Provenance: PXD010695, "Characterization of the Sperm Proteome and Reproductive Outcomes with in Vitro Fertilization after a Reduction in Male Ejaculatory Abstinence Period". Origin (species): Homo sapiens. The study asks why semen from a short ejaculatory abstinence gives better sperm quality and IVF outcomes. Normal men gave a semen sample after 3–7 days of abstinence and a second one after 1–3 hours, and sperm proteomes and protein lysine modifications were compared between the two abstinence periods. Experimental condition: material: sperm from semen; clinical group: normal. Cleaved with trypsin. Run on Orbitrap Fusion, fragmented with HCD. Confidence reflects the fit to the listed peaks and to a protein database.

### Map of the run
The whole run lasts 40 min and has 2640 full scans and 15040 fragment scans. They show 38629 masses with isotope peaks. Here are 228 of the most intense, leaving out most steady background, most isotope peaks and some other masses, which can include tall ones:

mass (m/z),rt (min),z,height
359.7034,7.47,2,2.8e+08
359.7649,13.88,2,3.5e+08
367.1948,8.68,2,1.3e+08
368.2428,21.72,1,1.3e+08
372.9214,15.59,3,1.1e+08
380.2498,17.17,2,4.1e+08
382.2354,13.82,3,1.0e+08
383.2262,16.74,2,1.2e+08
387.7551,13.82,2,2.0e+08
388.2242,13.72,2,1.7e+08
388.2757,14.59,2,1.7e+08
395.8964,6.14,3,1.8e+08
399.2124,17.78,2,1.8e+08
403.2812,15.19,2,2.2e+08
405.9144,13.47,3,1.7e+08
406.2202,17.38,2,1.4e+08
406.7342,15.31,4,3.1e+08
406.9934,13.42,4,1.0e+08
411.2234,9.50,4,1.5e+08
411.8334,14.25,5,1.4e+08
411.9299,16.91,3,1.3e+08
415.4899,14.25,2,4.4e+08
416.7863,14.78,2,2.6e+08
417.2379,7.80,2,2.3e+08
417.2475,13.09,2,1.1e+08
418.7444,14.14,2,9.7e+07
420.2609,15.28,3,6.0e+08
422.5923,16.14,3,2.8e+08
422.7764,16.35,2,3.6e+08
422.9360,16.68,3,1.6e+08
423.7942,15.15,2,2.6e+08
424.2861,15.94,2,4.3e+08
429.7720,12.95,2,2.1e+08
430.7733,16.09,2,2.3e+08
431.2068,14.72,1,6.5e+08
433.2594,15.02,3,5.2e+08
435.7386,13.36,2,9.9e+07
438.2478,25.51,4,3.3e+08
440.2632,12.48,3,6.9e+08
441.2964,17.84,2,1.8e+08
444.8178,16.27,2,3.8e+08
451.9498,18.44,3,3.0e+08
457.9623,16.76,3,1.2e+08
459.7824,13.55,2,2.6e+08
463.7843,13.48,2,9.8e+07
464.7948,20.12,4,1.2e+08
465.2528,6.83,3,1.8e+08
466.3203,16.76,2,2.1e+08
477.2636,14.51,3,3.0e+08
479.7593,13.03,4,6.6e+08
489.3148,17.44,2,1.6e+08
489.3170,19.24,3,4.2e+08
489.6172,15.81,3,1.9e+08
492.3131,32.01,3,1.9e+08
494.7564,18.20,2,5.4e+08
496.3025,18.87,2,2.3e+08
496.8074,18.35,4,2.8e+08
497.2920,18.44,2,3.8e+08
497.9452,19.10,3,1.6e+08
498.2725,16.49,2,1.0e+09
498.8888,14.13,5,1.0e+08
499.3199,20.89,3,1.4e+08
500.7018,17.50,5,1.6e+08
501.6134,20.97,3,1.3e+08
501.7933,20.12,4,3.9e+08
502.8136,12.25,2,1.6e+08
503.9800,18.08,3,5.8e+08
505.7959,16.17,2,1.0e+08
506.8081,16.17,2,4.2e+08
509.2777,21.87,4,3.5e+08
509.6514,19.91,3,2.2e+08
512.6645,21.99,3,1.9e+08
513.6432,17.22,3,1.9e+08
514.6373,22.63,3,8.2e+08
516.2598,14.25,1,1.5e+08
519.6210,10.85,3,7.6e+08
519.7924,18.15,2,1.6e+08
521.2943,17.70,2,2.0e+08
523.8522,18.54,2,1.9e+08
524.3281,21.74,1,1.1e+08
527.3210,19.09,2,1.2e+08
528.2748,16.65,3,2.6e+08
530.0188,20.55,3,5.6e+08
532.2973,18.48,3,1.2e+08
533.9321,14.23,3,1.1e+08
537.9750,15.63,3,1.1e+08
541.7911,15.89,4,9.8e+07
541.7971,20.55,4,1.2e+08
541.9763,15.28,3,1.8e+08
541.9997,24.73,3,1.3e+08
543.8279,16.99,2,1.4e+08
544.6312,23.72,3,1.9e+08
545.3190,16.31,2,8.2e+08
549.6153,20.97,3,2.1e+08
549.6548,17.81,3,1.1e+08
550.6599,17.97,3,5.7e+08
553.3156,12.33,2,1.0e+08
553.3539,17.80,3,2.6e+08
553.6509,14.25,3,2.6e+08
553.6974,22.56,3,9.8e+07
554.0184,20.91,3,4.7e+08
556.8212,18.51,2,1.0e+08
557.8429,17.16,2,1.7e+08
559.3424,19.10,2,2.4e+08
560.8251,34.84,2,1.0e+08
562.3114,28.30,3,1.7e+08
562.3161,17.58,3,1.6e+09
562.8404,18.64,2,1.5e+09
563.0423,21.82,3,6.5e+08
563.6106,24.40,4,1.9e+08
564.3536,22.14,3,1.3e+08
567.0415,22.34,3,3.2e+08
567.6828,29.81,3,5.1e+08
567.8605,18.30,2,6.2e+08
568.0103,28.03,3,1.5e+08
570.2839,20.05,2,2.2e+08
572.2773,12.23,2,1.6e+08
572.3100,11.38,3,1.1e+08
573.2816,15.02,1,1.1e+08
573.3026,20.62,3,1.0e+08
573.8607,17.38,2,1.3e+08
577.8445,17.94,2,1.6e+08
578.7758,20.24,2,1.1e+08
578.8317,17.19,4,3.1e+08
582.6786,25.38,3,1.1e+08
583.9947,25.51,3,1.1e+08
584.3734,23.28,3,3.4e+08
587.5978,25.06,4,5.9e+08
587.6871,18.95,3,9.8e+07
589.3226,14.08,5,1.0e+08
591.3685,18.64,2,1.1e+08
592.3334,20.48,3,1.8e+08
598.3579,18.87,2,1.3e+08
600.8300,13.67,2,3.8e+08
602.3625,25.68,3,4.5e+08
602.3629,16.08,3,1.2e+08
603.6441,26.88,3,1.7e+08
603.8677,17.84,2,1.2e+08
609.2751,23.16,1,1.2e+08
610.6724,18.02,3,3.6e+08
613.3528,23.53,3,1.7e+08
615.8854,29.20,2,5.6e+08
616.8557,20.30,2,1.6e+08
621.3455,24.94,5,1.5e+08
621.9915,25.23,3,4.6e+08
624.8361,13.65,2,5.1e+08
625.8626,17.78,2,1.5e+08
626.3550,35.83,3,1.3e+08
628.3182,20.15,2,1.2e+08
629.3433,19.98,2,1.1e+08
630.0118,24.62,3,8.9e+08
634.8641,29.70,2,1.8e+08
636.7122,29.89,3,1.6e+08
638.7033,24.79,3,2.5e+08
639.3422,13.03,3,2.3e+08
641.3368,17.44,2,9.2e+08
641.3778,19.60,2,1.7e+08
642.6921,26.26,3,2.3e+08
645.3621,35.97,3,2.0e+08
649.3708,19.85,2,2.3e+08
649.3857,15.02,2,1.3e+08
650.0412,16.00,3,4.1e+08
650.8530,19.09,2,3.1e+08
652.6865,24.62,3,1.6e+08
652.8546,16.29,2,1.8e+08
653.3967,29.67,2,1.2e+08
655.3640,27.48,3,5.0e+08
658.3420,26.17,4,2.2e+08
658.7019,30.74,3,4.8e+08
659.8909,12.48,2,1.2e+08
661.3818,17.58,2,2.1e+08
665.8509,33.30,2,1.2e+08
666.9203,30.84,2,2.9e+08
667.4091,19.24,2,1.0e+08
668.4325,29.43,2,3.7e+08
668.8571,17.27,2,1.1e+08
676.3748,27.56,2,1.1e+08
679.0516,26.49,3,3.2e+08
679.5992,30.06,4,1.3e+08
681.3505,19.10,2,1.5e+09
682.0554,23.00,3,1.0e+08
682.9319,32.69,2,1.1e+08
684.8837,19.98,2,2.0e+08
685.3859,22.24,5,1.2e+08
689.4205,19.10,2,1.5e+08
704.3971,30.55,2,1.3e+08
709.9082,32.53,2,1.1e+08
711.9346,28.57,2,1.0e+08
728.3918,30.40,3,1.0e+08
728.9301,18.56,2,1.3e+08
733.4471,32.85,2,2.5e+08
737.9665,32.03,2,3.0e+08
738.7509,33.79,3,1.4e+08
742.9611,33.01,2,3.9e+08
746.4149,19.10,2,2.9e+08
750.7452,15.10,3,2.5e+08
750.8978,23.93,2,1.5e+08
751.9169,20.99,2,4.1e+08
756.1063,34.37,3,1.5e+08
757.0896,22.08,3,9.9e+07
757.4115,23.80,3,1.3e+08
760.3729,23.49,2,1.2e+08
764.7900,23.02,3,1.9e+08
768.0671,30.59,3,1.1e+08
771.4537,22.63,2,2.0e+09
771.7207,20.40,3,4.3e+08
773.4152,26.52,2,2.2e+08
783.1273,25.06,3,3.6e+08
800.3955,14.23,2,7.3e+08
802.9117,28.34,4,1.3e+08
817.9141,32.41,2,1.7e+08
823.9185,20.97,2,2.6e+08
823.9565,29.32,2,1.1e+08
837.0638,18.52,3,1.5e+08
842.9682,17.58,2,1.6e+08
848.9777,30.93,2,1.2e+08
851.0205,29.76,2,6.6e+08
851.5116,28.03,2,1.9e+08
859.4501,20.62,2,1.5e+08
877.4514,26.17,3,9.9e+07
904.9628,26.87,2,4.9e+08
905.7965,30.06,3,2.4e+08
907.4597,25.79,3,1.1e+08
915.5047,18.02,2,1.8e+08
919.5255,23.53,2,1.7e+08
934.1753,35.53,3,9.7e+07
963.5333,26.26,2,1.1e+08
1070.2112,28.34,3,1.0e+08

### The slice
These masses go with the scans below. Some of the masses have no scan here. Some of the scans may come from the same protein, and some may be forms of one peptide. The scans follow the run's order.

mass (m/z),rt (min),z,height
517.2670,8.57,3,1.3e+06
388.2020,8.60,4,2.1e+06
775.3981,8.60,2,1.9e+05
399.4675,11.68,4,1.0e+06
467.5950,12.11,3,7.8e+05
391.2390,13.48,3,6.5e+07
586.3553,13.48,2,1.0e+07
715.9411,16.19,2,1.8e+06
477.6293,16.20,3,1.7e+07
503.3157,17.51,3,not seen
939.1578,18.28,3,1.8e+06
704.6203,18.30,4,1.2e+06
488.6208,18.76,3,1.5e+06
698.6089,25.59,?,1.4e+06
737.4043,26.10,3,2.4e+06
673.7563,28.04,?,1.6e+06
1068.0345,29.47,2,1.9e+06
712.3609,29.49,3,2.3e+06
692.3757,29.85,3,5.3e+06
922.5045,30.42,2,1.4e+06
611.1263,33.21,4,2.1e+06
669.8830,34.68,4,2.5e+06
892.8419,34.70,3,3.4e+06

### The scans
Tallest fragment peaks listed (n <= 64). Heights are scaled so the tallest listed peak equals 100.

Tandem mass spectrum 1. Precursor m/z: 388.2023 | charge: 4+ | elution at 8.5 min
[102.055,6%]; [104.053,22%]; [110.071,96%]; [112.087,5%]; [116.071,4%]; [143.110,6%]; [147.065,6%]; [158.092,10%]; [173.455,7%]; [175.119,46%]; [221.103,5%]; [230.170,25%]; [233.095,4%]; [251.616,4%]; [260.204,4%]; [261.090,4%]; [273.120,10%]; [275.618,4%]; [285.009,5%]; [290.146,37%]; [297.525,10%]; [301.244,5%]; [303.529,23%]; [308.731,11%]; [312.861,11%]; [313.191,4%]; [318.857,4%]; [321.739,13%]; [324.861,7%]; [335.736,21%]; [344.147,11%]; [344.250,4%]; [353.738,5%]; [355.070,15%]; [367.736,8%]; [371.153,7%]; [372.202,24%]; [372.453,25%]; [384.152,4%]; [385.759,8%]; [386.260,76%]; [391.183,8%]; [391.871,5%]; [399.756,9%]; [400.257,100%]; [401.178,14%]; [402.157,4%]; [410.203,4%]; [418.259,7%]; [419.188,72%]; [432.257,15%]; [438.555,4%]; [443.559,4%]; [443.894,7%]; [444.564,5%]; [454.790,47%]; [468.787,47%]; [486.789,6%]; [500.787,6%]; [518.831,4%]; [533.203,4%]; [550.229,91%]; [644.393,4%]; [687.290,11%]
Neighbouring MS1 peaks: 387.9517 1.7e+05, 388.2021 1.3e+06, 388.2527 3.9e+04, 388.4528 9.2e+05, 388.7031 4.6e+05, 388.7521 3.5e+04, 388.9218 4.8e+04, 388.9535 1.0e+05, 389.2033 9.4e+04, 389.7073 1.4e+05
Fragment annotation:
m/z 102.06: immonium E
m/z 104.05: immonium M
m/z 110.07: immonium H
m/z 112.09: immonium R-NH3
m/z 158.09: y1-NH3
m/z 175.12: y1
m/z 230.17: whole tag
m/z 233.10: internal ME-CO
m/z 261.09: internal ME
m/z 273.12: y2-NH3
m/z 275.62: y4^2
m/z 290.15: y2
m/z 344.15: y5^2
m/z 367.74: b2^2
m/z 372.20: prec-CH4SO^4
m/z 372.45: prec-CH4SO^4 isotope
m/z 391.87: y7^3
m/z 401.18: y3-H2O
m/z 419.19: y3
m/z 432.26: b3^2
m/z 500.79: b4^2
m/z 533.20: y4-NH3
m/z 550.23: y4
m/z 687.29: y5
Best candidate: (tmt)-M(ox)K(tmt)EHMEDR
Est. probability: 99%
Protein: Cilia- and flagella-associated protein 206 (CFAP206, Q8IYR0)

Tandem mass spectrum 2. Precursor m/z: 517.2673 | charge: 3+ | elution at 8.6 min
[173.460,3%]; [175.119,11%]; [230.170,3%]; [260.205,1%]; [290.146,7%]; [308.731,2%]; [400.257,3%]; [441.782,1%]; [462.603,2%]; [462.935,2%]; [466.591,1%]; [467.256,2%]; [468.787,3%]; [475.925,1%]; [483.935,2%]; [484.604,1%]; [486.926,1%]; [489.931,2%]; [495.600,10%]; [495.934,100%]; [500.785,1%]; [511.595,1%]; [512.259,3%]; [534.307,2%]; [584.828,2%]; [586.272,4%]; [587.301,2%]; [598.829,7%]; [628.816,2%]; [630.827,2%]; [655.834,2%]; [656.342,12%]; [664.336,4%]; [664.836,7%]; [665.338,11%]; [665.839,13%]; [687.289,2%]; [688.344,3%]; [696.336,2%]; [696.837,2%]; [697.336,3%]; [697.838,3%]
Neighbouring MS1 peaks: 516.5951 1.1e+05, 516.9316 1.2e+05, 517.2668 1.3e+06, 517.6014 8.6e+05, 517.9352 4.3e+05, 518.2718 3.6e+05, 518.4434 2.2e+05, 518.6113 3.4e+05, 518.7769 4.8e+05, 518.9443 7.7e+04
Same neutral mass as scan 1, at another charge and at about the same time. Recurring here: that scan's b4^2, y1, y2 and y5.
Fragment annotation:
m/z 175.12: y1
m/z 230.17: whole tag
m/z 290.15: y2
m/z 495.93: prec-CH4SO^3
m/z 500.79: b4^2
m/z 511.60: prec-NH3^3
m/z 587.30: y7^2
m/z 630.83: b6^2
m/z 687.29: y5
m/z 688.34: b7^2
Best candidate: (tmt)-M(ox)K(tmt)EHMEDR
Est. probability: 90%
Protein: Cilia- and flagella-associated protein 206 (CFAP206, Q8IYR0)

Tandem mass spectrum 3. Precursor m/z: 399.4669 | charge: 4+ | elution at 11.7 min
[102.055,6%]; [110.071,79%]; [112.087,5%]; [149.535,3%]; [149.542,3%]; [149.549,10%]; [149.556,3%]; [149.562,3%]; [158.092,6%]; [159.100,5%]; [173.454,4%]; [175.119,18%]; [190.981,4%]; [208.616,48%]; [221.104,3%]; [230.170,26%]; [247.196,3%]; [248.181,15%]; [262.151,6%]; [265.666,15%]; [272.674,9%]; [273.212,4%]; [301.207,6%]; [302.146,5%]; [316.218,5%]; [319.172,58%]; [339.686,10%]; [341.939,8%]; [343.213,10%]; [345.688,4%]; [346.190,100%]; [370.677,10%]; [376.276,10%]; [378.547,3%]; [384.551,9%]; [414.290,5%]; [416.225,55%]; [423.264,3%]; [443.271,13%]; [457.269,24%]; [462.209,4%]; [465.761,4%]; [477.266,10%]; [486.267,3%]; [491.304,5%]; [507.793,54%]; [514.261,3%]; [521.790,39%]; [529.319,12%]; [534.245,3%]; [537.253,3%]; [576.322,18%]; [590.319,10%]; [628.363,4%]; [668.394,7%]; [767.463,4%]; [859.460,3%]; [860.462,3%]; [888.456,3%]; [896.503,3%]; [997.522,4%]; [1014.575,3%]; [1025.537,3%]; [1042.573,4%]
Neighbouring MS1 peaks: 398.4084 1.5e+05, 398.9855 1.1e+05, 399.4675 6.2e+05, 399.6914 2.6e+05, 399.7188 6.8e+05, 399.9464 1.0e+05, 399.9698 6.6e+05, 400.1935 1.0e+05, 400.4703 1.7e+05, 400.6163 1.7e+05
Fragment annotation:
m/z 102.06: immonium E
m/z 110.07: immonium H
m/z 112.09: immonium R-NH3
m/z 158.09: y1-NH3
m/z 175.12: y1
m/z 208.62: y4^2
m/z 230.17: whole tag
m/z 262.15: y2
m/z 273.21: a1
m/z 301.21: b1
m/z 302.15: y3-NH3
m/z 319.17: y3
m/z 343.21: b4^2
m/z 414.29: b2
m/z 416.23: y4
m/z 457.27: b6^2
m/z 514.26: internal RVEE
m/z 521.79: b7^2
m/z 529.32: b3
m/z 590.32: b8^2
m/z 668.39: b4-NH3
m/z 767.46: b5-NH3
m/z 896.50: b6-NH3
m/z 1014.58: a7
m/z 1025.54: b7-NH3
m/z 1042.57: b7
Best candidate: (tmt)-ALDRVEEHPGSR
Est. probability: 99%
Protein: UBX domain-containing protein 11 (UBXN11, Q5T124)

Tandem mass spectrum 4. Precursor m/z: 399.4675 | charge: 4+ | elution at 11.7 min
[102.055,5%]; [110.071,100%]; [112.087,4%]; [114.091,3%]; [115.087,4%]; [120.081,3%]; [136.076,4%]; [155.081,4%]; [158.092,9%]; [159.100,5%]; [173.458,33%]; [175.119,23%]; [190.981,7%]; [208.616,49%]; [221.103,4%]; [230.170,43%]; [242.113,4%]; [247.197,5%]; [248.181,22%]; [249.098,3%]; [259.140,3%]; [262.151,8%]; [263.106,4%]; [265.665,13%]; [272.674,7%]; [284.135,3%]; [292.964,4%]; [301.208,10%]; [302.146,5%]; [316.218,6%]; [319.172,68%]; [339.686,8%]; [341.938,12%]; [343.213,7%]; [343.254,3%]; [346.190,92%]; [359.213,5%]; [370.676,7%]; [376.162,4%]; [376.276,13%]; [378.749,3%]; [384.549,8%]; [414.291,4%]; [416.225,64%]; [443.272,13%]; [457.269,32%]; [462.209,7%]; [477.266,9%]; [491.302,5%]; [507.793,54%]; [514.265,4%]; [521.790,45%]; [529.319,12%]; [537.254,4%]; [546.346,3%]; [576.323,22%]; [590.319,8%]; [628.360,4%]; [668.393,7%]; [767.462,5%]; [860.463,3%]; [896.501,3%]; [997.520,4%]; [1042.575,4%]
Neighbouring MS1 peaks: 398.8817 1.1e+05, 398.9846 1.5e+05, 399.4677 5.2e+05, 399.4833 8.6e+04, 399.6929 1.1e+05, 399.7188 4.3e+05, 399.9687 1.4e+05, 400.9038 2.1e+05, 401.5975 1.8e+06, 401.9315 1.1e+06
The same precursor as scan 3 and at about the same time. Recurring here: that scan's b7, b7^2, b8^2, y1, y2, y3, y4 and y4^2.
Fragment annotation:
m/z 102.06: immonium E
m/z 110.07: immonium H
m/z 112.09: immonium R-NH3
m/z 155.08: internal PG
m/z 158.09: y1-NH3
m/z 175.12: y1
m/z 208.62: y4^2
m/z 230.17: whole tag
m/z 242.11: internal PGS
m/z 262.15: y2
m/z 301.21: b1
m/z 302.15: y3-NH3
m/z 319.17: y3
m/z 343.21: b4^2
m/z 414.29: b2
m/z 416.23: y4
m/z 457.27: b6^2
m/z 514.27: internal RVEE
m/z 521.79: b7^2
m/z 529.32: b3
m/z 590.32: b8^2
m/z 668.39: b4-NH3
m/z 767.46: b5-NH3
m/z 896.50: b6-NH3
m/z 1042.58: b7
Best candidate: (tmt)-ALDRVEEHPGSR
Est. probability: 99%
Protein: UBX domain-containing protein 11 (UBXN11, Q5T124)

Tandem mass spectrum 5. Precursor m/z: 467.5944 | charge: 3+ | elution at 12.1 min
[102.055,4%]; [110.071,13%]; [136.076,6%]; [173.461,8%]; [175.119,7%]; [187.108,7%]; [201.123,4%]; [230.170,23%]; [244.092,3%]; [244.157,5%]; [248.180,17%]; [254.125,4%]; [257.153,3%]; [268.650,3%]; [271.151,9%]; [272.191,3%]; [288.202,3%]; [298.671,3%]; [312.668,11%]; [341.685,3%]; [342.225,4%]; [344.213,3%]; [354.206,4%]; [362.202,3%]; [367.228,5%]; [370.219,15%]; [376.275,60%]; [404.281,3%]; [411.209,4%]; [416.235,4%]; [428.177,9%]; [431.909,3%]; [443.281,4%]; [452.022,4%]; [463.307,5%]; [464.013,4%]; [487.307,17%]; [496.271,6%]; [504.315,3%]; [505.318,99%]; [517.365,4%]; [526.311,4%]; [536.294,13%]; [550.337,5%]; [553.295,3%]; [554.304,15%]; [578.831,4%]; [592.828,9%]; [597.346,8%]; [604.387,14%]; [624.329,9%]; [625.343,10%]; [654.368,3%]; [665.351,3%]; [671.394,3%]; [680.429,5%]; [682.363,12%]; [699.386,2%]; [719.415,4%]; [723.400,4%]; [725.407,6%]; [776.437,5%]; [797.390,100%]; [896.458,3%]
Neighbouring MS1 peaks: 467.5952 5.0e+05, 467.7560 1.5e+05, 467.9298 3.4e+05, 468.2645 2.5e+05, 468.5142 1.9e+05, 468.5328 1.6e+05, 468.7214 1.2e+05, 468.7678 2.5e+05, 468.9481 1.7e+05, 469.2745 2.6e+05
Fragment annotation:
m/z 102.06: immonium E
m/z 230.17: whole tag
m/z 244.09: internal AGD
m/z 244.16: y2-H2O^2
m/z 254.13: b2-NH3
m/z 268.65: b5-H2O^2
m/z 271.15: b2
m/z 341.69: b7^2
m/z 342.23: a3
m/z 370.22: b3
m/z 376.28: y1
m/z 428.18: internal PSAGD
m/z 487.31: y2-H2O
m/z 505.32: y2
m/z 526.31: a5
m/z 536.29: b5-H2O
m/z 554.30: b5
m/z 597.35: a6
m/z 604.39: y3
m/z 625.34: b6
m/z 654.37: a7
m/z 682.36: b7
m/z 719.42: y4
m/z 776.44: y5
m/z 797.39: b8
m/z 896.46: b9
Best candidate: NRVPSAGDVEK(tmt)
Est. probability: 99%
Protein: Mitochondrial import receptor subunit TOM34 (TOMM34, Q15785)

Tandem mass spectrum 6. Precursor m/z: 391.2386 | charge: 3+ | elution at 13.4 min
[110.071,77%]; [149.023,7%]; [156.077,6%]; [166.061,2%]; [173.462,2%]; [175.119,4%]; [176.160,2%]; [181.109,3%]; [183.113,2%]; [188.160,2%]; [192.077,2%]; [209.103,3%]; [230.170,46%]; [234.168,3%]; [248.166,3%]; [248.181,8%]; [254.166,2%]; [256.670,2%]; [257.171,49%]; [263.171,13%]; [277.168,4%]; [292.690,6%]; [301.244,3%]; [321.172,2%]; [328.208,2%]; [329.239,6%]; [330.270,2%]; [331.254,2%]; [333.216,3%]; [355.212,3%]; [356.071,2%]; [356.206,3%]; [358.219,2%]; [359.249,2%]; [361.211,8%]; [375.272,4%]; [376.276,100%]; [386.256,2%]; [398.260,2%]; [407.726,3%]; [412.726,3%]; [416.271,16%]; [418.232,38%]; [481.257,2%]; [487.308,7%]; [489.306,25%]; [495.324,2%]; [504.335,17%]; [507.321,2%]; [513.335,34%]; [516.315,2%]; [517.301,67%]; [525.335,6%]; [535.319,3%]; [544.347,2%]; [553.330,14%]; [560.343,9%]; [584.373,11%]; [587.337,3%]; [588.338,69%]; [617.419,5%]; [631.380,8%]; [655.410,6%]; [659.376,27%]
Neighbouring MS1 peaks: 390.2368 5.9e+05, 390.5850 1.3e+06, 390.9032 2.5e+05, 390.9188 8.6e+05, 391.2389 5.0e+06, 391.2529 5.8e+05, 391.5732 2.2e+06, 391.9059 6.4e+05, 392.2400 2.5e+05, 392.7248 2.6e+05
Fragment annotation:
m/z 110.07: immonium H
m/z 181.11: internal AH-CO
m/z 209.10: internal AH
m/z 230.17: whole tag
m/z 257.17: y2^2
m/z 292.69: y3^2
m/z 328.21: y4^2
m/z 333.22: a1
m/z 359.25: y1-NH3
m/z 361.21: b1
m/z 376.28: y1
m/z 418.23: b2
m/z 489.31: a3
m/z 495.32: y2-H2O
m/z 513.34: y2
m/z 517.30: b3
m/z 560.34: a4
m/z 584.37: y3
m/z 588.34: b4
m/z 631.38: a5
m/z 655.41: y4
m/z 659.38: b5
Best candidate: (tmt)-MGVAAHK(tmt)
Est. probability: 99%
Protein: Protein S100-A8 (S100A8, P05109)

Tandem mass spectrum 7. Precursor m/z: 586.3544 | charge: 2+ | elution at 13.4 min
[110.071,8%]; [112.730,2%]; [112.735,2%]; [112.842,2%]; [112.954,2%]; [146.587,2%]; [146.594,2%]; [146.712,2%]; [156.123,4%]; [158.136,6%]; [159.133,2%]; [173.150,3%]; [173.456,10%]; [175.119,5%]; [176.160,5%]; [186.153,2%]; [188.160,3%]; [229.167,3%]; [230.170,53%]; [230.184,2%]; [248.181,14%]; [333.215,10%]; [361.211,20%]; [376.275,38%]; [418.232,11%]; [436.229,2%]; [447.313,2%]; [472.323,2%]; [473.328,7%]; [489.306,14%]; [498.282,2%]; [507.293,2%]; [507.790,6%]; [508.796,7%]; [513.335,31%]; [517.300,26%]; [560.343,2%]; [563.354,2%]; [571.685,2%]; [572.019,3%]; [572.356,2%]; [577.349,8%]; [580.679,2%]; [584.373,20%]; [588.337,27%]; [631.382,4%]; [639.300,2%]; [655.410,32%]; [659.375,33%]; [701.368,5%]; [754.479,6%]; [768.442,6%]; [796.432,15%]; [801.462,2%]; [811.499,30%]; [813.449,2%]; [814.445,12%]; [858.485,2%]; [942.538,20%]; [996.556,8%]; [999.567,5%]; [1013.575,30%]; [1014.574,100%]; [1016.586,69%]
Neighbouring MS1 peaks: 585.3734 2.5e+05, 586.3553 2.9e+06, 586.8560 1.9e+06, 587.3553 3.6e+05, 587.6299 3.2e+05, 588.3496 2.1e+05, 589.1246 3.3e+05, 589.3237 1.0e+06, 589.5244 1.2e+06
Same neutral mass as scan 6, in a different charge state and at about the same time. The peaks in common include scan 6's b2, b3, b4, b5, y1, y2, y3 and y4.
Fragment annotation:
m/z 110.07: immonium H
m/z 230.17: whole tag
m/z 333.22: a1
m/z 361.21: b1
m/z 376.28: y1
m/z 418.23: b2
m/z 489.31: a3
m/z 513.34: y2
m/z 517.30: b3
m/z 560.34: a4
m/z 577.35: prec-H2O^2
m/z 584.37: y3
m/z 588.34: b4
m/z 631.38: a5
m/z 655.41: y4
m/z 659.38: b5
m/z 754.48: y5
m/z 768.44: a6
m/z 796.43: b6
m/z 811.50: y6
Best candidate: (tmt)-MGVAAHK(tmt)
Est. probability: 99%
Protein: Protein S100-A8 (S100A8, P05109)

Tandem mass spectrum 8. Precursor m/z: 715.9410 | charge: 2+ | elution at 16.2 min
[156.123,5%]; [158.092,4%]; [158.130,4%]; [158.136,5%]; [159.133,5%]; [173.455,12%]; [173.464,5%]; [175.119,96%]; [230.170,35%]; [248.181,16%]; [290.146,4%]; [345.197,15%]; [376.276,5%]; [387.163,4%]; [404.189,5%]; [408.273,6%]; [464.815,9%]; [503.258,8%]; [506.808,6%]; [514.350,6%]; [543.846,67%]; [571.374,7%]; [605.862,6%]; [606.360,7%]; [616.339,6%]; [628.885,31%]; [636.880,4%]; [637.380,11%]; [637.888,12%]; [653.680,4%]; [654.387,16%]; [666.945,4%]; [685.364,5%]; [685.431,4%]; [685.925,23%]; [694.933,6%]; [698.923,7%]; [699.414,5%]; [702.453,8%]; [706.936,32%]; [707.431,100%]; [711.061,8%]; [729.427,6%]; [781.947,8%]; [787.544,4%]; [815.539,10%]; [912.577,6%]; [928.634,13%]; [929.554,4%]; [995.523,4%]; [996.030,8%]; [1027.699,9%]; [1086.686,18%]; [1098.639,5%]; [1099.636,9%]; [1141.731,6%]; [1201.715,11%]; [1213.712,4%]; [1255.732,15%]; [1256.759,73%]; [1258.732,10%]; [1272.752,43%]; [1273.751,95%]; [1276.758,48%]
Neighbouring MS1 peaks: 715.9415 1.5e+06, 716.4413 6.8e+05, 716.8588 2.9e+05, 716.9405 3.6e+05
Fragment annotation:
m/z 158.09: y1-NH3
m/z 175.12: y1
m/z 230.17: whole tag
m/z 290.15: y2
m/z 345.20: b1
m/z 387.16: y3-NH3
m/z 404.19: y3
m/z 464.82: b4^2
m/z 503.26: y4
m/z 514.35: b5^2
m/z 543.85: y7^2
m/z 571.37: b6^2
m/z 616.34: y5
m/z 628.89: b7^2
m/z 685.43: b2-NH3
m/z 702.45: b2
m/z 706.94: prec-H2O^2
m/z 707.43: prec-NH3^2
m/z 729.43: y6
m/z 787.54: a3
m/z 815.54: b3
m/z 1027.70: b5
m/z 1086.69: y7
m/z 1141.73: b6
m/z 1256.76: b7
Best candidate: (tmt)-DK(tmt)IIVNDR
Est. probability: 99%
Protein: RNA-splicing ligase RtcB homolog (RTCB, Q9Y3I0)

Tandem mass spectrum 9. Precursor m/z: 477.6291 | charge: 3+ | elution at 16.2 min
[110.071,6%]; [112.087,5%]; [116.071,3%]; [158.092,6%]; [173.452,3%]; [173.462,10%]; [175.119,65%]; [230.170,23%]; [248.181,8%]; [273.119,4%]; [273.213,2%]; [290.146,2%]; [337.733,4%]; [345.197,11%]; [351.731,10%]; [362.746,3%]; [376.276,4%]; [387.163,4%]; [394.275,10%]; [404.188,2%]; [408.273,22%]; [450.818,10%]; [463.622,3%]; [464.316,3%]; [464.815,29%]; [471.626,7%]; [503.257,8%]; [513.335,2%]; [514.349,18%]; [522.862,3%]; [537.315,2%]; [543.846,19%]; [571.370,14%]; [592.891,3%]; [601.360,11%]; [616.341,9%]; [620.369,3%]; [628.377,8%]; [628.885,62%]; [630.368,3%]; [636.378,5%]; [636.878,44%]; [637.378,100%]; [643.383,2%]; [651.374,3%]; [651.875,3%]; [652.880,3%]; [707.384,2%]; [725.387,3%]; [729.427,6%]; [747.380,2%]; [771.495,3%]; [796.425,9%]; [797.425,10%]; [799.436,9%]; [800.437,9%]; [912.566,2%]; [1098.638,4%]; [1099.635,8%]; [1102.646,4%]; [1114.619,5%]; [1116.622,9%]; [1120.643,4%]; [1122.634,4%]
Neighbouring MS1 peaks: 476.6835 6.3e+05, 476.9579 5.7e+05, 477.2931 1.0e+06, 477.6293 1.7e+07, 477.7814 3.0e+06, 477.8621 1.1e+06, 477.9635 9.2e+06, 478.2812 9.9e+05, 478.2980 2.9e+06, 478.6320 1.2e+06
The same neutral mass as scan 8, at another charge and at about the same time. The peaks in common include scan 8's b7^2, y1, y2, y3, y4, y5, y6 and y7^2.
Fragment annotation:
m/z 112.09: immonium R-NH3
m/z 158.09: y1-NH3
m/z 175.12: y1
m/z 230.17: whole tag
m/z 273.12: y2-NH3
m/z 290.15: y2
m/z 345.20: b1
m/z 351.73: b2^2
m/z 387.16: y3-NH3
m/z 404.19: y3
m/z 408.27: b3^2
m/z 464.82: b4^2
m/z 471.63: prec-H2O^3
m/z 503.26: y4
m/z 514.35: b5^2
m/z 543.85: y7^2
m/z 571.37: b6^2
m/z 616.34: y5
m/z 620.37: b7-NH3^2
m/z 628.89: b7^2
m/z 729.43: y6
Best candidate: (tmt)-DK(tmt)IIVNDR
Est. probability: 99%
Protein: RNA-splicing ligase RtcB homolog (RTCB, Q9Y3I0)

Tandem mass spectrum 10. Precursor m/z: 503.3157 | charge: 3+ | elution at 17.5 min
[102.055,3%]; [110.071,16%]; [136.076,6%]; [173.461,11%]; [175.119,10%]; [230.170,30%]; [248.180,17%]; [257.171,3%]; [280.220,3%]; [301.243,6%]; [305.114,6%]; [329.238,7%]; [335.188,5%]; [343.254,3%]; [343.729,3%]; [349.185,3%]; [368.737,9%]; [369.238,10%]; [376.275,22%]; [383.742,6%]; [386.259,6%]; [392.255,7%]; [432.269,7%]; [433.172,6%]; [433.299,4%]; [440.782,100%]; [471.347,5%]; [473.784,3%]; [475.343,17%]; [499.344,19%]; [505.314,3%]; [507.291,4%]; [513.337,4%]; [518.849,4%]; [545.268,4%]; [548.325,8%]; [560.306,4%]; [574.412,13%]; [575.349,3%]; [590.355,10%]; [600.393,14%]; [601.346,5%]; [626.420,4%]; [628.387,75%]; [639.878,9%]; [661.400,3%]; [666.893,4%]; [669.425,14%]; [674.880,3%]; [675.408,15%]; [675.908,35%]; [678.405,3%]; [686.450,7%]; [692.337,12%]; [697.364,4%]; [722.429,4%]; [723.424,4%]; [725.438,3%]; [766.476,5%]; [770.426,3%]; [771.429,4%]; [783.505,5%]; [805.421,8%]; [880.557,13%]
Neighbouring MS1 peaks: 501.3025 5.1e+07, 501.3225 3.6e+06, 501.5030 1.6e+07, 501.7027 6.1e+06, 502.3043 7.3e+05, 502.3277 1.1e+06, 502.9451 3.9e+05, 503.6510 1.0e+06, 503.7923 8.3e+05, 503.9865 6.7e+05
Fragment annotation:
m/z 102.06: immonium E
m/z 175.12: y1
m/z 230.17: whole tag
m/z 301.24: a1
m/z 329.24: b1
m/z 343.73: y4^2
m/z 349.19: internal PPPG
m/z 383.74: y5-NH3^2
m/z 386.26: b2
m/z 392.26: y5^2
m/z 432.27: y6-NH3^2
m/z 440.78: y6^2
m/z 471.35: a3
m/z 499.34: b3
m/z 590.36: y9^2
m/z 600.39: a4
m/z 628.39: b4
m/z 669.43: y4-NH3
m/z 686.45: y4
m/z 725.44: b5
m/z 766.48: y5-NH3
m/z 783.51: y5
m/z 880.56: y6
Best candidate: (tmt)-VGLEPPPGK(tmt)R
Est. probability: 99%
Protein: Cancer-related nucleoside-triphosphatase (NTPCR, Q9BSD7)

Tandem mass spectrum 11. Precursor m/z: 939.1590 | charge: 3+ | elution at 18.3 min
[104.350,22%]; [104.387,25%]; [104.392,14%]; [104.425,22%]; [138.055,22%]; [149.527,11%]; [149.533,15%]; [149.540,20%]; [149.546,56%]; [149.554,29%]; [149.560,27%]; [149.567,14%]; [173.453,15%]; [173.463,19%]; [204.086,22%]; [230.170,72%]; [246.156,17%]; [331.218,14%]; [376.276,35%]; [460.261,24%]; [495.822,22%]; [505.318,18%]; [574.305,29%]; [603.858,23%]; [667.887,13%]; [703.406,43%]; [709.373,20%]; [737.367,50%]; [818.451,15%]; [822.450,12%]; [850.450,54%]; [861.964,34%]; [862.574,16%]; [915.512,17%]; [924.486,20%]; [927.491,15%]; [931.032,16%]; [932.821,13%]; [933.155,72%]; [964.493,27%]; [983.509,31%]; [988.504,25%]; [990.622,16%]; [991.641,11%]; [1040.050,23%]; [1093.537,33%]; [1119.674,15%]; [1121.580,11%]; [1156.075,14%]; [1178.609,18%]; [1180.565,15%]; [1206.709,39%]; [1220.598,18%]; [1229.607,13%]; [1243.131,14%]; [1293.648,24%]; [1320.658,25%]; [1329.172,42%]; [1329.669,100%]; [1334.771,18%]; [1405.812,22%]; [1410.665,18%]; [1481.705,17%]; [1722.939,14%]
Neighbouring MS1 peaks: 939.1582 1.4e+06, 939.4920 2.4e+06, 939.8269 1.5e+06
Fragment annotation:
m/z 230.17: whole tag
m/z 331.22: b1
m/z 376.28: y1
m/z 460.26: b2
m/z 495.82: y4^2
m/z 505.32: y2
m/z 574.31: b3
m/z 603.86: y6^2
m/z 667.89: y7^2
m/z 703.41: y8^2
m/z 709.37: a4
m/z 737.37: b4
m/z 818.45: y10^2
m/z 822.45: a5
m/z 850.45: b5
m/z 861.96: y11^2
m/z 862.57: y3
m/z 933.16: prec-H2O^3
m/z 964.49: b6
m/z 983.51: y13^2
m/z 1040.05: y14^2
m/z 1093.54: b7
m/z 1119.67: y5
m/z 1121.58: y15^2
m/z 1156.08: b16^2
m/z 1178.61: y16^2
m/z 1180.57: b8
m/z 1206.71: y6
m/z 1220.60: b17^2
m/z 1243.13: y17^2
m/z 1334.77: y7
m/z 1405.81: y8
m/z 1410.67: b10
m/z 1481.71: b11
m/z 1722.94: y11
Best candidate: (tmt)-TENYINESTEAQSEQK(tmt)EK(tmt)
Est. probability: 99%
Protein: Leucine-rich repeat-containing protein 37A3 (LRRC37A3, O60309)

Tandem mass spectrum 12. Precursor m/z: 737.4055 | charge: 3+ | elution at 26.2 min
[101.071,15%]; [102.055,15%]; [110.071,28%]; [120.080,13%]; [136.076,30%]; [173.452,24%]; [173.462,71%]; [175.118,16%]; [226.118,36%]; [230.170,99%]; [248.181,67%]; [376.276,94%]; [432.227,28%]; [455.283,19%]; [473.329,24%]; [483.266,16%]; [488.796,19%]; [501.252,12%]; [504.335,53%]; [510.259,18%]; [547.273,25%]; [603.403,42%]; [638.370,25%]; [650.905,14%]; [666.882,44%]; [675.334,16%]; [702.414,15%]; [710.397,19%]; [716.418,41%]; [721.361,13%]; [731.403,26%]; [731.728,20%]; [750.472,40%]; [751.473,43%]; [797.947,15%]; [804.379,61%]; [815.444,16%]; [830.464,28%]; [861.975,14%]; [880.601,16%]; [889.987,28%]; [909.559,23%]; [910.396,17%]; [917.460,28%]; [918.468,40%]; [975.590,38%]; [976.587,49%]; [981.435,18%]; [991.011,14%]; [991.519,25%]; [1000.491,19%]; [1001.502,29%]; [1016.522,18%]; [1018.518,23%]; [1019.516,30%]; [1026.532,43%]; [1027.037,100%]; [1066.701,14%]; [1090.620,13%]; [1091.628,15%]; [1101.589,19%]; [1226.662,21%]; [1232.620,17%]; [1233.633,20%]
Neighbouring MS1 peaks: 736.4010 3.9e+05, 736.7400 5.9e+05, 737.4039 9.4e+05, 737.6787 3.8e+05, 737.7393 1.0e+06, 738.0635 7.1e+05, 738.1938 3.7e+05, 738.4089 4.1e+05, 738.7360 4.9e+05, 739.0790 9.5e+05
Fragment annotation:
m/z 102.06: immonium E
m/z 120.08: immonium F
m/z 136.08: immonium Y
m/z 230.17: whole tag
m/z 376.28: y1
m/z 432.23: b2
m/z 650.91: y7^2
m/z 731.40: prec-H2O^3
m/z 731.73: prec-NH3^3
m/z 880.60: y3
m/z 889.99: y11^2
m/z 910.40: b6
m/z 981.44: b7
m/z 1066.70: y5
Best candidate: (tmt)-SN(deam)GYEEAYSVFK(tmt)K(tmt)
Est. probability: 98%
Protein: Platelet-activating factor acetylhydrolase IB subunit beta (PAFAH1B1, P43034)

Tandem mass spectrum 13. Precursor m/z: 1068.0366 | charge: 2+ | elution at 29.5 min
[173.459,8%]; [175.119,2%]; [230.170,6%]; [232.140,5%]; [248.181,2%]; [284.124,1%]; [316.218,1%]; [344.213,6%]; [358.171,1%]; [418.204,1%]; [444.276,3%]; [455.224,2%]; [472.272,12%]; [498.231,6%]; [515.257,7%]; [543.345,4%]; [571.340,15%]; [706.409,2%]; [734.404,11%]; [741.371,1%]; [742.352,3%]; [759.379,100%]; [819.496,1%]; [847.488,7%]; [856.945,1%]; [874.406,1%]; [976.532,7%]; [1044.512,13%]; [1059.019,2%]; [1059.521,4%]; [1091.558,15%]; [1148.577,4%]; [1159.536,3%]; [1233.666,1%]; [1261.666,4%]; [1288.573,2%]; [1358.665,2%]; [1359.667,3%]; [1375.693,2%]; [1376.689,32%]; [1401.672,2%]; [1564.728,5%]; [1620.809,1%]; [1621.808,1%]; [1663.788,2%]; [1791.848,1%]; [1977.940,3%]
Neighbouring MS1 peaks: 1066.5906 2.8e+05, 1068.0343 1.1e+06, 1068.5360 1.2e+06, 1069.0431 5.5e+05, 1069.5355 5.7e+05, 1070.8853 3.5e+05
Fragment annotation:
m/z 175.12: y1
m/z 230.17: whole tag
m/z 232.14: y2
m/z 284.12: internal PGE
m/z 316.22: a1
m/z 344.21: b1
m/z 418.20: y4
m/z 444.28: a2
m/z 472.27: b2
m/z 498.23: y5-NH3
m/z 515.26: y5
m/z 543.35: a3
m/z 571.34: b3
m/z 706.41: a4
m/z 734.40: b4
m/z 741.37: y7-H2O
m/z 742.35: y7-NH3
m/z 759.38: y7
m/z 819.50: a5
m/z 847.49: b5
m/z 874.41: y8
m/z 976.53: b6
m/z 1044.51: y10
m/z 1059.02: prec-H2O^2
m/z 1059.52: prec-NH3^2
m/z 1091.56: b7
m/z 1148.58: b8
m/z 1159.54: y11
m/z 1233.67: a9
m/z 1261.67: b9
m/z 1288.57: y12
m/z 1359.67: b10-NH3
m/z 1376.69: b10
m/z 1401.67: y13
m/z 1564.73: y14
m/z 1620.81: b12
m/z 1621.81: b12 isotope
m/z 1663.79: y15
m/z 1791.85: y16
Best candidate: (tmt)-NQVYLEDGLDPFPGEGR
Est. probability: 99%
Protein: UBX domain-containing protein 11 (UBXN11, Q5T124)

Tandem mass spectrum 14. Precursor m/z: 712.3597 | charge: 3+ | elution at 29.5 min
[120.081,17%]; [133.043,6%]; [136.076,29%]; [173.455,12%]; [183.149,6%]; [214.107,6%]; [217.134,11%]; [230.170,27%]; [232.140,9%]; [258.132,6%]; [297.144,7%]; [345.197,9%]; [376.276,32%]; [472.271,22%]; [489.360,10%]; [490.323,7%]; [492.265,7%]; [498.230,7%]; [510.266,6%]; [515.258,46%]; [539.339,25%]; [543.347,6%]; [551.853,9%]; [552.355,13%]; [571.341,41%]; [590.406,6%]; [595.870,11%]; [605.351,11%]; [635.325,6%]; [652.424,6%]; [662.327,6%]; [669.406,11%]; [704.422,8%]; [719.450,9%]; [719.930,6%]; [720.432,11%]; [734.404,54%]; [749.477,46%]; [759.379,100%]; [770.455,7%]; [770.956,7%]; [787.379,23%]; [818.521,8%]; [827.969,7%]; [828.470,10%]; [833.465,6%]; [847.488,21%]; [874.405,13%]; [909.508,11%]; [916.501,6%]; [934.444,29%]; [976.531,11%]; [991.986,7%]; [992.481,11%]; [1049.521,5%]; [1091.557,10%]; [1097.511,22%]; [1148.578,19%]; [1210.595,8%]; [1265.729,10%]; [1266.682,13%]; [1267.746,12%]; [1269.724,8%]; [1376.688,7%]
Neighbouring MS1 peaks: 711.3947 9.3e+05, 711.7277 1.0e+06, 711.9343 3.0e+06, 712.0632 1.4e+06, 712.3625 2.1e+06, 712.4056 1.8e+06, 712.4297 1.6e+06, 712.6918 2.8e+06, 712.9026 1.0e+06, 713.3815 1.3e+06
Same neutral mass as scan 13, at another charge and at about the same time. The peaks in common include that scan's b6, b7, b8, b10, y2, y5, y7 and y8.
Fragment annotation:
m/z 120.08: immonium F
m/z 136.08: immonium Y
m/z 230.17: whole tag
m/z 232.14: y2
m/z 258.13: y5^2
m/z 472.27: b2
m/z 498.23: y5-NH3
m/z 515.26: y5
m/z 543.35: a3
m/z 571.34: b3
m/z 662.33: y6
m/z 734.40: b4
m/z 759.38: y7
m/z 847.49: b5
m/z 874.41: y8
m/z 976.53: b6
m/z 1091.56: b7
m/z 1148.58: b8
m/z 1376.69: b10
Best candidate: (tmt)-NQVYLEDGLDPFPGEGR
Est. probability: 99%
Protein: UBX domain-containing protein 11 (UBXN11, Q5T124)
Likely also present: (tmt)-DFLVETIK(tmt), charge 2, m/z 711.93; its peaks: y1 376.28, y2 489.36, b2 492.27, y3 590.41, b3 605.35, b4 704.42, y4 719.45, y5 818.52, b5 833.47

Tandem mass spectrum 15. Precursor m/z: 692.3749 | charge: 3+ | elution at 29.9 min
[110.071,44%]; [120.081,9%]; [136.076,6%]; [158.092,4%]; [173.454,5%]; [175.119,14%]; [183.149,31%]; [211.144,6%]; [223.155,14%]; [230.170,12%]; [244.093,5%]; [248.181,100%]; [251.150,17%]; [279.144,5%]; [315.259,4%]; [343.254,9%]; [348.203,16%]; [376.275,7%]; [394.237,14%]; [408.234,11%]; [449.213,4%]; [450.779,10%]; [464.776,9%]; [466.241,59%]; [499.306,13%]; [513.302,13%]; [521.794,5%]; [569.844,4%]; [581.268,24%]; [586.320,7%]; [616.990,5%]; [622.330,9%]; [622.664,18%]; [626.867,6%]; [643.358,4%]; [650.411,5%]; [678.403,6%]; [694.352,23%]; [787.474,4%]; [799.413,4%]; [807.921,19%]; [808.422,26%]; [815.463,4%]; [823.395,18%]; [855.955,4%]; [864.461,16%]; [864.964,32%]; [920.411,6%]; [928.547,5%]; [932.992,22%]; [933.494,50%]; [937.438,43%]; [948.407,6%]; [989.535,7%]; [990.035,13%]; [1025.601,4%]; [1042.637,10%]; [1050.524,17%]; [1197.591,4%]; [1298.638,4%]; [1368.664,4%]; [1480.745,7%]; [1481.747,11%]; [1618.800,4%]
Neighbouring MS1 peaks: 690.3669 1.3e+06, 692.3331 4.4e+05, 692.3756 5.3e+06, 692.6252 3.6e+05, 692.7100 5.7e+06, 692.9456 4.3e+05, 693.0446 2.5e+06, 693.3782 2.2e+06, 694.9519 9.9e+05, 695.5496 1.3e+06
Fragment annotation: nothing assigned
Best candidate: unassigned

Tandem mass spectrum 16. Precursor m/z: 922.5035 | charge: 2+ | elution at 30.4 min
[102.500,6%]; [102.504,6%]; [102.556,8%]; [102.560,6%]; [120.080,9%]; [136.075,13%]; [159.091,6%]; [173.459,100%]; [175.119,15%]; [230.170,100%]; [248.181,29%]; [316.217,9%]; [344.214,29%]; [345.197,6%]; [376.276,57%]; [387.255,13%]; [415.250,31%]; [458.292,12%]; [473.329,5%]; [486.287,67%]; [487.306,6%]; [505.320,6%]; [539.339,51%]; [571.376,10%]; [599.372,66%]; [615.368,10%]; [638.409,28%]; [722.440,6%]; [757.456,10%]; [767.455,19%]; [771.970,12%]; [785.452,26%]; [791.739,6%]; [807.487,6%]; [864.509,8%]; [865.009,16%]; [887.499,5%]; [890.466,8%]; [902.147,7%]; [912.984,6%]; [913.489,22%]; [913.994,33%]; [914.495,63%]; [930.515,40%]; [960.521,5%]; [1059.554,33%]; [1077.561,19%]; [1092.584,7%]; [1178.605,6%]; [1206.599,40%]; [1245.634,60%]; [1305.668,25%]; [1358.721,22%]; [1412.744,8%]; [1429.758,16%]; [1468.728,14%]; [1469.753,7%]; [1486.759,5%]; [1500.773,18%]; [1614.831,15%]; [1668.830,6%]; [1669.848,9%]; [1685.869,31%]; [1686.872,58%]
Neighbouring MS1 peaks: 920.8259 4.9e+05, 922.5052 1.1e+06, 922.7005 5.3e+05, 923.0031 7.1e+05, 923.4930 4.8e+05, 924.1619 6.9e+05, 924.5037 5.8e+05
Fragment annotation:
m/z 136.08: immonium Y
m/z 159.09: immonium W
m/z 230.17: whole tag
m/z 316.22: a1
m/z 344.21: b1
m/z 376.28: y1
m/z 387.26: a2
m/z 415.25: b2
m/z 458.29: a3
m/z 486.29: b3
m/z 539.34: y2
m/z 571.38: a4
m/z 599.37: b4
m/z 638.41: y3
m/z 757.46: a5
m/z 767.46: y4
m/z 785.45: b5
m/z 913.99: prec-NH3^2
m/z 914.50: b6
m/z 930.52: y5
m/z 1059.55: y6
m/z 1077.56: b7
m/z 1178.61: a8
m/z 1206.60: b8
m/z 1245.63: y7
m/z 1305.67: b9
m/z 1358.72: y8
m/z 1429.76: y9
m/z 1468.73: b10
Best candidate: (tmt)-NAALWEYEVYK(tmt)
Est. probability: 99%
Protein: Vacuolar protein sorting-associated protein 41 homolog (VPS41, P49754)

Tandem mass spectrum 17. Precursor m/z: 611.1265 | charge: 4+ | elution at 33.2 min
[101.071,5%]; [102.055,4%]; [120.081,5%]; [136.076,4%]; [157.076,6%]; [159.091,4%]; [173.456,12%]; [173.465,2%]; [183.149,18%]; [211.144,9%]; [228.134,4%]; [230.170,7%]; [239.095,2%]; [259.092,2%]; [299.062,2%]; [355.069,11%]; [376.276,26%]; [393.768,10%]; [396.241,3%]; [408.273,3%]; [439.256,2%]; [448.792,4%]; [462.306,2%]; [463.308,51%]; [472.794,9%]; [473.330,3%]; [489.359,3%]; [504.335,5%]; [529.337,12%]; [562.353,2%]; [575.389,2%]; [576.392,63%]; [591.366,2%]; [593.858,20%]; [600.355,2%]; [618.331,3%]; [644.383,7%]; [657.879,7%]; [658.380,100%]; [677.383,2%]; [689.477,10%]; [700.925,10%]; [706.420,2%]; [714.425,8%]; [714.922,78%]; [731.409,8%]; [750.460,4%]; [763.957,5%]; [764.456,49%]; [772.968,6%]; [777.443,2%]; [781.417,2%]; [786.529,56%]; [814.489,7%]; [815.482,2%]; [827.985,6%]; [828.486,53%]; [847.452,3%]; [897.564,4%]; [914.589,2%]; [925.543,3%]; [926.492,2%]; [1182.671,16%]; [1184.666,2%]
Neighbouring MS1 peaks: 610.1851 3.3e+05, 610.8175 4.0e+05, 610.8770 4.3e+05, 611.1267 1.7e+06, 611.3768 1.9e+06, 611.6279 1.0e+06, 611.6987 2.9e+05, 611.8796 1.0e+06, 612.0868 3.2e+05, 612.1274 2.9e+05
Fragment annotation: nothing assigned
Best candidate: unidentified

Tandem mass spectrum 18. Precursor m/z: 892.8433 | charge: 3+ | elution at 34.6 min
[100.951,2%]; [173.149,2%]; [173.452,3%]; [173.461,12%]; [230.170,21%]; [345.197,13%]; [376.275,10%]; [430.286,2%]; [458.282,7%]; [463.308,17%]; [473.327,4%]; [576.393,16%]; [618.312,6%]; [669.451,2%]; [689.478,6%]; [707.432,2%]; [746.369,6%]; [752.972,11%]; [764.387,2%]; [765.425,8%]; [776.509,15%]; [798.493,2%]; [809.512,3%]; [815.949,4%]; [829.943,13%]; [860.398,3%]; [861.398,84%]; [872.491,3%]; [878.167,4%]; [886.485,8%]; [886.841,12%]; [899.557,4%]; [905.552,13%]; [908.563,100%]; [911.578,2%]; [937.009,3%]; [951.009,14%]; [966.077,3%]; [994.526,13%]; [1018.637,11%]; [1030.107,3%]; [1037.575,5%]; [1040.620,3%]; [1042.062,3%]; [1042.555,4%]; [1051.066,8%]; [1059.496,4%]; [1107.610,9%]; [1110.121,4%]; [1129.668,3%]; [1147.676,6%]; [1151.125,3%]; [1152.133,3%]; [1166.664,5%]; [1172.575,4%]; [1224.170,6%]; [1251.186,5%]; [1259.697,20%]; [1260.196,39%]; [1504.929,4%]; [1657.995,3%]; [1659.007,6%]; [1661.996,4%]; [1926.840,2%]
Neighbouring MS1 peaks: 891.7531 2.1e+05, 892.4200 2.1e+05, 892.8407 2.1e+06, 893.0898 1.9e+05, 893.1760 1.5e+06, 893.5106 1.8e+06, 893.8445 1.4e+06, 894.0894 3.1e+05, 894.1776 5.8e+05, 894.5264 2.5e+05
Fragment annotation:
m/z 230.17: whole tag
m/z 345.20: b1
m/z 376.28: y1
m/z 430.29: a2
m/z 458.28: b2
m/z 463.31: y2
m/z 576.39: y3
m/z 618.31: b3
m/z 669.45: internal PTIK(tmt)
m/z 689.48: y4
m/z 746.37: b4
m/z 752.97: y9^2
m/z 765.43: b9^2
m/z 776.51: y5
m/z 798.49: internal PTIK(tmt)E
m/z 809.51: y10^2
m/z 829.94: b10^2
m/z 861.40: b5
m/z 886.49: b11^2
m/z 886.84: prec-H2O^3
m/z 899.56: y12-H2O^2
m/z 905.55: y6
m/z 908.56: y12^2
m/z 911.58: internal PTIK(tmt)EL
m/z 951.01: b12^2
m/z 966.08: y13^2
m/z 994.53: b13^2
m/z 1018.64: y7
m/z 1030.11: y14^2
m/z 1042.06: b14-H2O^2
m/z 1042.56: b14-NH3^2
m/z 1051.07: b14^2
m/z 1059.50: b7
m/z 1107.61: b15^2
m/z 1110.12: y15^2
m/z 1129.67: y8-H2O
m/z 1147.68: y8
m/z 1151.13: b16^2
m/z 1166.66: y16^2
m/z 1172.58: b8
m/z 1504.93: y9
Best candidate: (tmt)-DLC(cam)QDPTIK(tmt)ELESIISK(tmt)
Est. probability: 99%
Protein: ADP-ribosyl cyclase/cyclic ADP-ribose hydrolase 1 (CD38, P28907)

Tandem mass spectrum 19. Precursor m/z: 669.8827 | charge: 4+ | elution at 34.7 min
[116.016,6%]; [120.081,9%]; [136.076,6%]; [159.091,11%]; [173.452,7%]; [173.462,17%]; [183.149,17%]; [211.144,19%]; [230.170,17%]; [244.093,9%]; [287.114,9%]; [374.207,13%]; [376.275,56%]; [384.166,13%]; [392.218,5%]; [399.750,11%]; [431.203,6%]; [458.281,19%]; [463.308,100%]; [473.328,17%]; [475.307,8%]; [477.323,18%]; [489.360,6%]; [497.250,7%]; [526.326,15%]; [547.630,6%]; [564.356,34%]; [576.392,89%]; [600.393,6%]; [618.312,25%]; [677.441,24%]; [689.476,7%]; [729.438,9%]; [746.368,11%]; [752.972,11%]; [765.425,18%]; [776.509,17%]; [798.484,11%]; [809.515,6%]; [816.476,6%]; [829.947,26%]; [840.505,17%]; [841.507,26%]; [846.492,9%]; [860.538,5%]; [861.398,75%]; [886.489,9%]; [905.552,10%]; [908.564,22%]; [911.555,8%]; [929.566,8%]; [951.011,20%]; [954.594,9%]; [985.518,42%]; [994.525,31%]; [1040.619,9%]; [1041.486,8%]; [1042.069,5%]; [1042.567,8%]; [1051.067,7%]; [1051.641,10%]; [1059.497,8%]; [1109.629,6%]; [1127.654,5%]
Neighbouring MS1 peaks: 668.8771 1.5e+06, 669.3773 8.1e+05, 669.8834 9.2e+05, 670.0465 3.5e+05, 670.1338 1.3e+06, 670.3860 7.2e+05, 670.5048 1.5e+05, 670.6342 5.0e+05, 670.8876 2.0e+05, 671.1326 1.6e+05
Same neutral mass as scan 18, at another charge and at about the same time. Recurring here: scan 18's y2, y3, y4, y5, y6, y9^2, y10^2 and y12^2.
Fragment annotation:
m/z 230.17: whole tag
m/z 244.09: internal QD
m/z 376.28: y1
m/z 458.28: b2
m/z 463.31: y2
m/z 576.39: y3
m/z 600.39: internal IK(tmt)E
m/z 618.31: b3
m/z 689.48: y4
m/z 729.44: internal K(tmt)ELE
m/z 746.37: b4
m/z 752.97: y9^2
m/z 765.43: b9^2
m/z 776.51: y5
m/z 809.52: y10^2
m/z 829.95: b10^2
m/z 861.40: b5
m/z 886.49: b11^2
m/z 905.55: y6
m/z 908.56: y12^2
m/z 951.01: b12^2
m/z 985.52: b13-H2O^2
m/z 994.53: b13^2
m/z 1041.49: b7-H2O
m/z 1042.07: b14-H2O^2
m/z 1042.57: b14-H2O^2 isotope
m/z 1051.07: b14^2
m/z 1059.50: b7
Best candidate: (tmt)-DLC(cam)QDPTIK(tmt)ELESIISK(tmt)
Est. probability: 99%
Protein: ADP-ribosyl cyclase/cyclic ADP-ribose hydrolase 1 (CD38, P28907)

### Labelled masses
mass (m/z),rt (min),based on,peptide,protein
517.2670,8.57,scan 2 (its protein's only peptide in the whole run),(tmt)-M(ox)K(tmt)EHMEDR,CFAP206 (rests on one peptide)
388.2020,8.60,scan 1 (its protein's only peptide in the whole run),(tmt)-M(ox)K(tmt)EHMEDR,CFAP206 (rests on one peptide)
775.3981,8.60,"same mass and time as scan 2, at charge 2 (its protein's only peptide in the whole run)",(tmt)-M(ox)K(tmt)EHMEDR,CFAP206 (rests on one peptide)
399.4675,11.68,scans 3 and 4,(tmt)-ALDRVEEHPGSR,UBXN11
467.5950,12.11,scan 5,NRVPSAGDVEK(tmt),TOMM34
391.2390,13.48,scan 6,(tmt)-MGVAAHK(tmt),S100A8
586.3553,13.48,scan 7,(tmt)-MGVAAHK(tmt),S100A8
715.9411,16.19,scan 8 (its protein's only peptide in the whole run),(tmt)-DK(tmt)IIVNDR,RTCB (rests on one peptide)
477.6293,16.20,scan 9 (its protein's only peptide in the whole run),(tmt)-DK(tmt)IIVNDR,RTCB (rests on one peptide)
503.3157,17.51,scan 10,(tmt)-VGLEPPPGK(tmt)R,NTPCR
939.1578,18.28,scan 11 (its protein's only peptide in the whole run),(tmt)-TENYINESTEAQSEQK(tmt)EK(tmt),LRRC37A3 (rests on one peptide)
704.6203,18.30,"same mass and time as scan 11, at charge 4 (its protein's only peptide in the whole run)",(tmt)-TENYINESTEAQSEQK(tmt)EK(tmt),LRRC37A3 (rests on one peptide)
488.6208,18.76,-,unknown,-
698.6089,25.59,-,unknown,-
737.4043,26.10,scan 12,(tmt)-SN(deam)GYEEAYSVFK(tmt)K(tmt),PAFAH1B1
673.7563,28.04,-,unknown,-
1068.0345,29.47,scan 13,(tmt)-NQVYLEDGLDPFPGEGR,UBXN11
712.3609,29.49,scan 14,(tmt)-NQVYLEDGLDPFPGEGR,UBXN11
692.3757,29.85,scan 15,unknown,-
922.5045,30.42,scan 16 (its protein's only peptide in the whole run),(tmt)-NAALWEYEVYK(tmt),VPS41 (rests on one peptide)
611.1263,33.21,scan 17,unknown,-
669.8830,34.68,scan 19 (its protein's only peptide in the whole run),(tmt)-DLC(cam)QDPTIK(tmt)ELESIISK(tmt),CD38 (rests on one peptide)
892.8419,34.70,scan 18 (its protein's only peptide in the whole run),(tmt)-DLC(cam)QDPTIK(tmt)ELESIISK(tmt),CD38 (rests on one peptide)

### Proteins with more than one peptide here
- Scans 3, 4, 13 and 14: 2 peptides of UBX domain-containing protein 11 (UBXN11, Q5T124). These scans cover residues 290-306 and 316-327 of its 520 residues.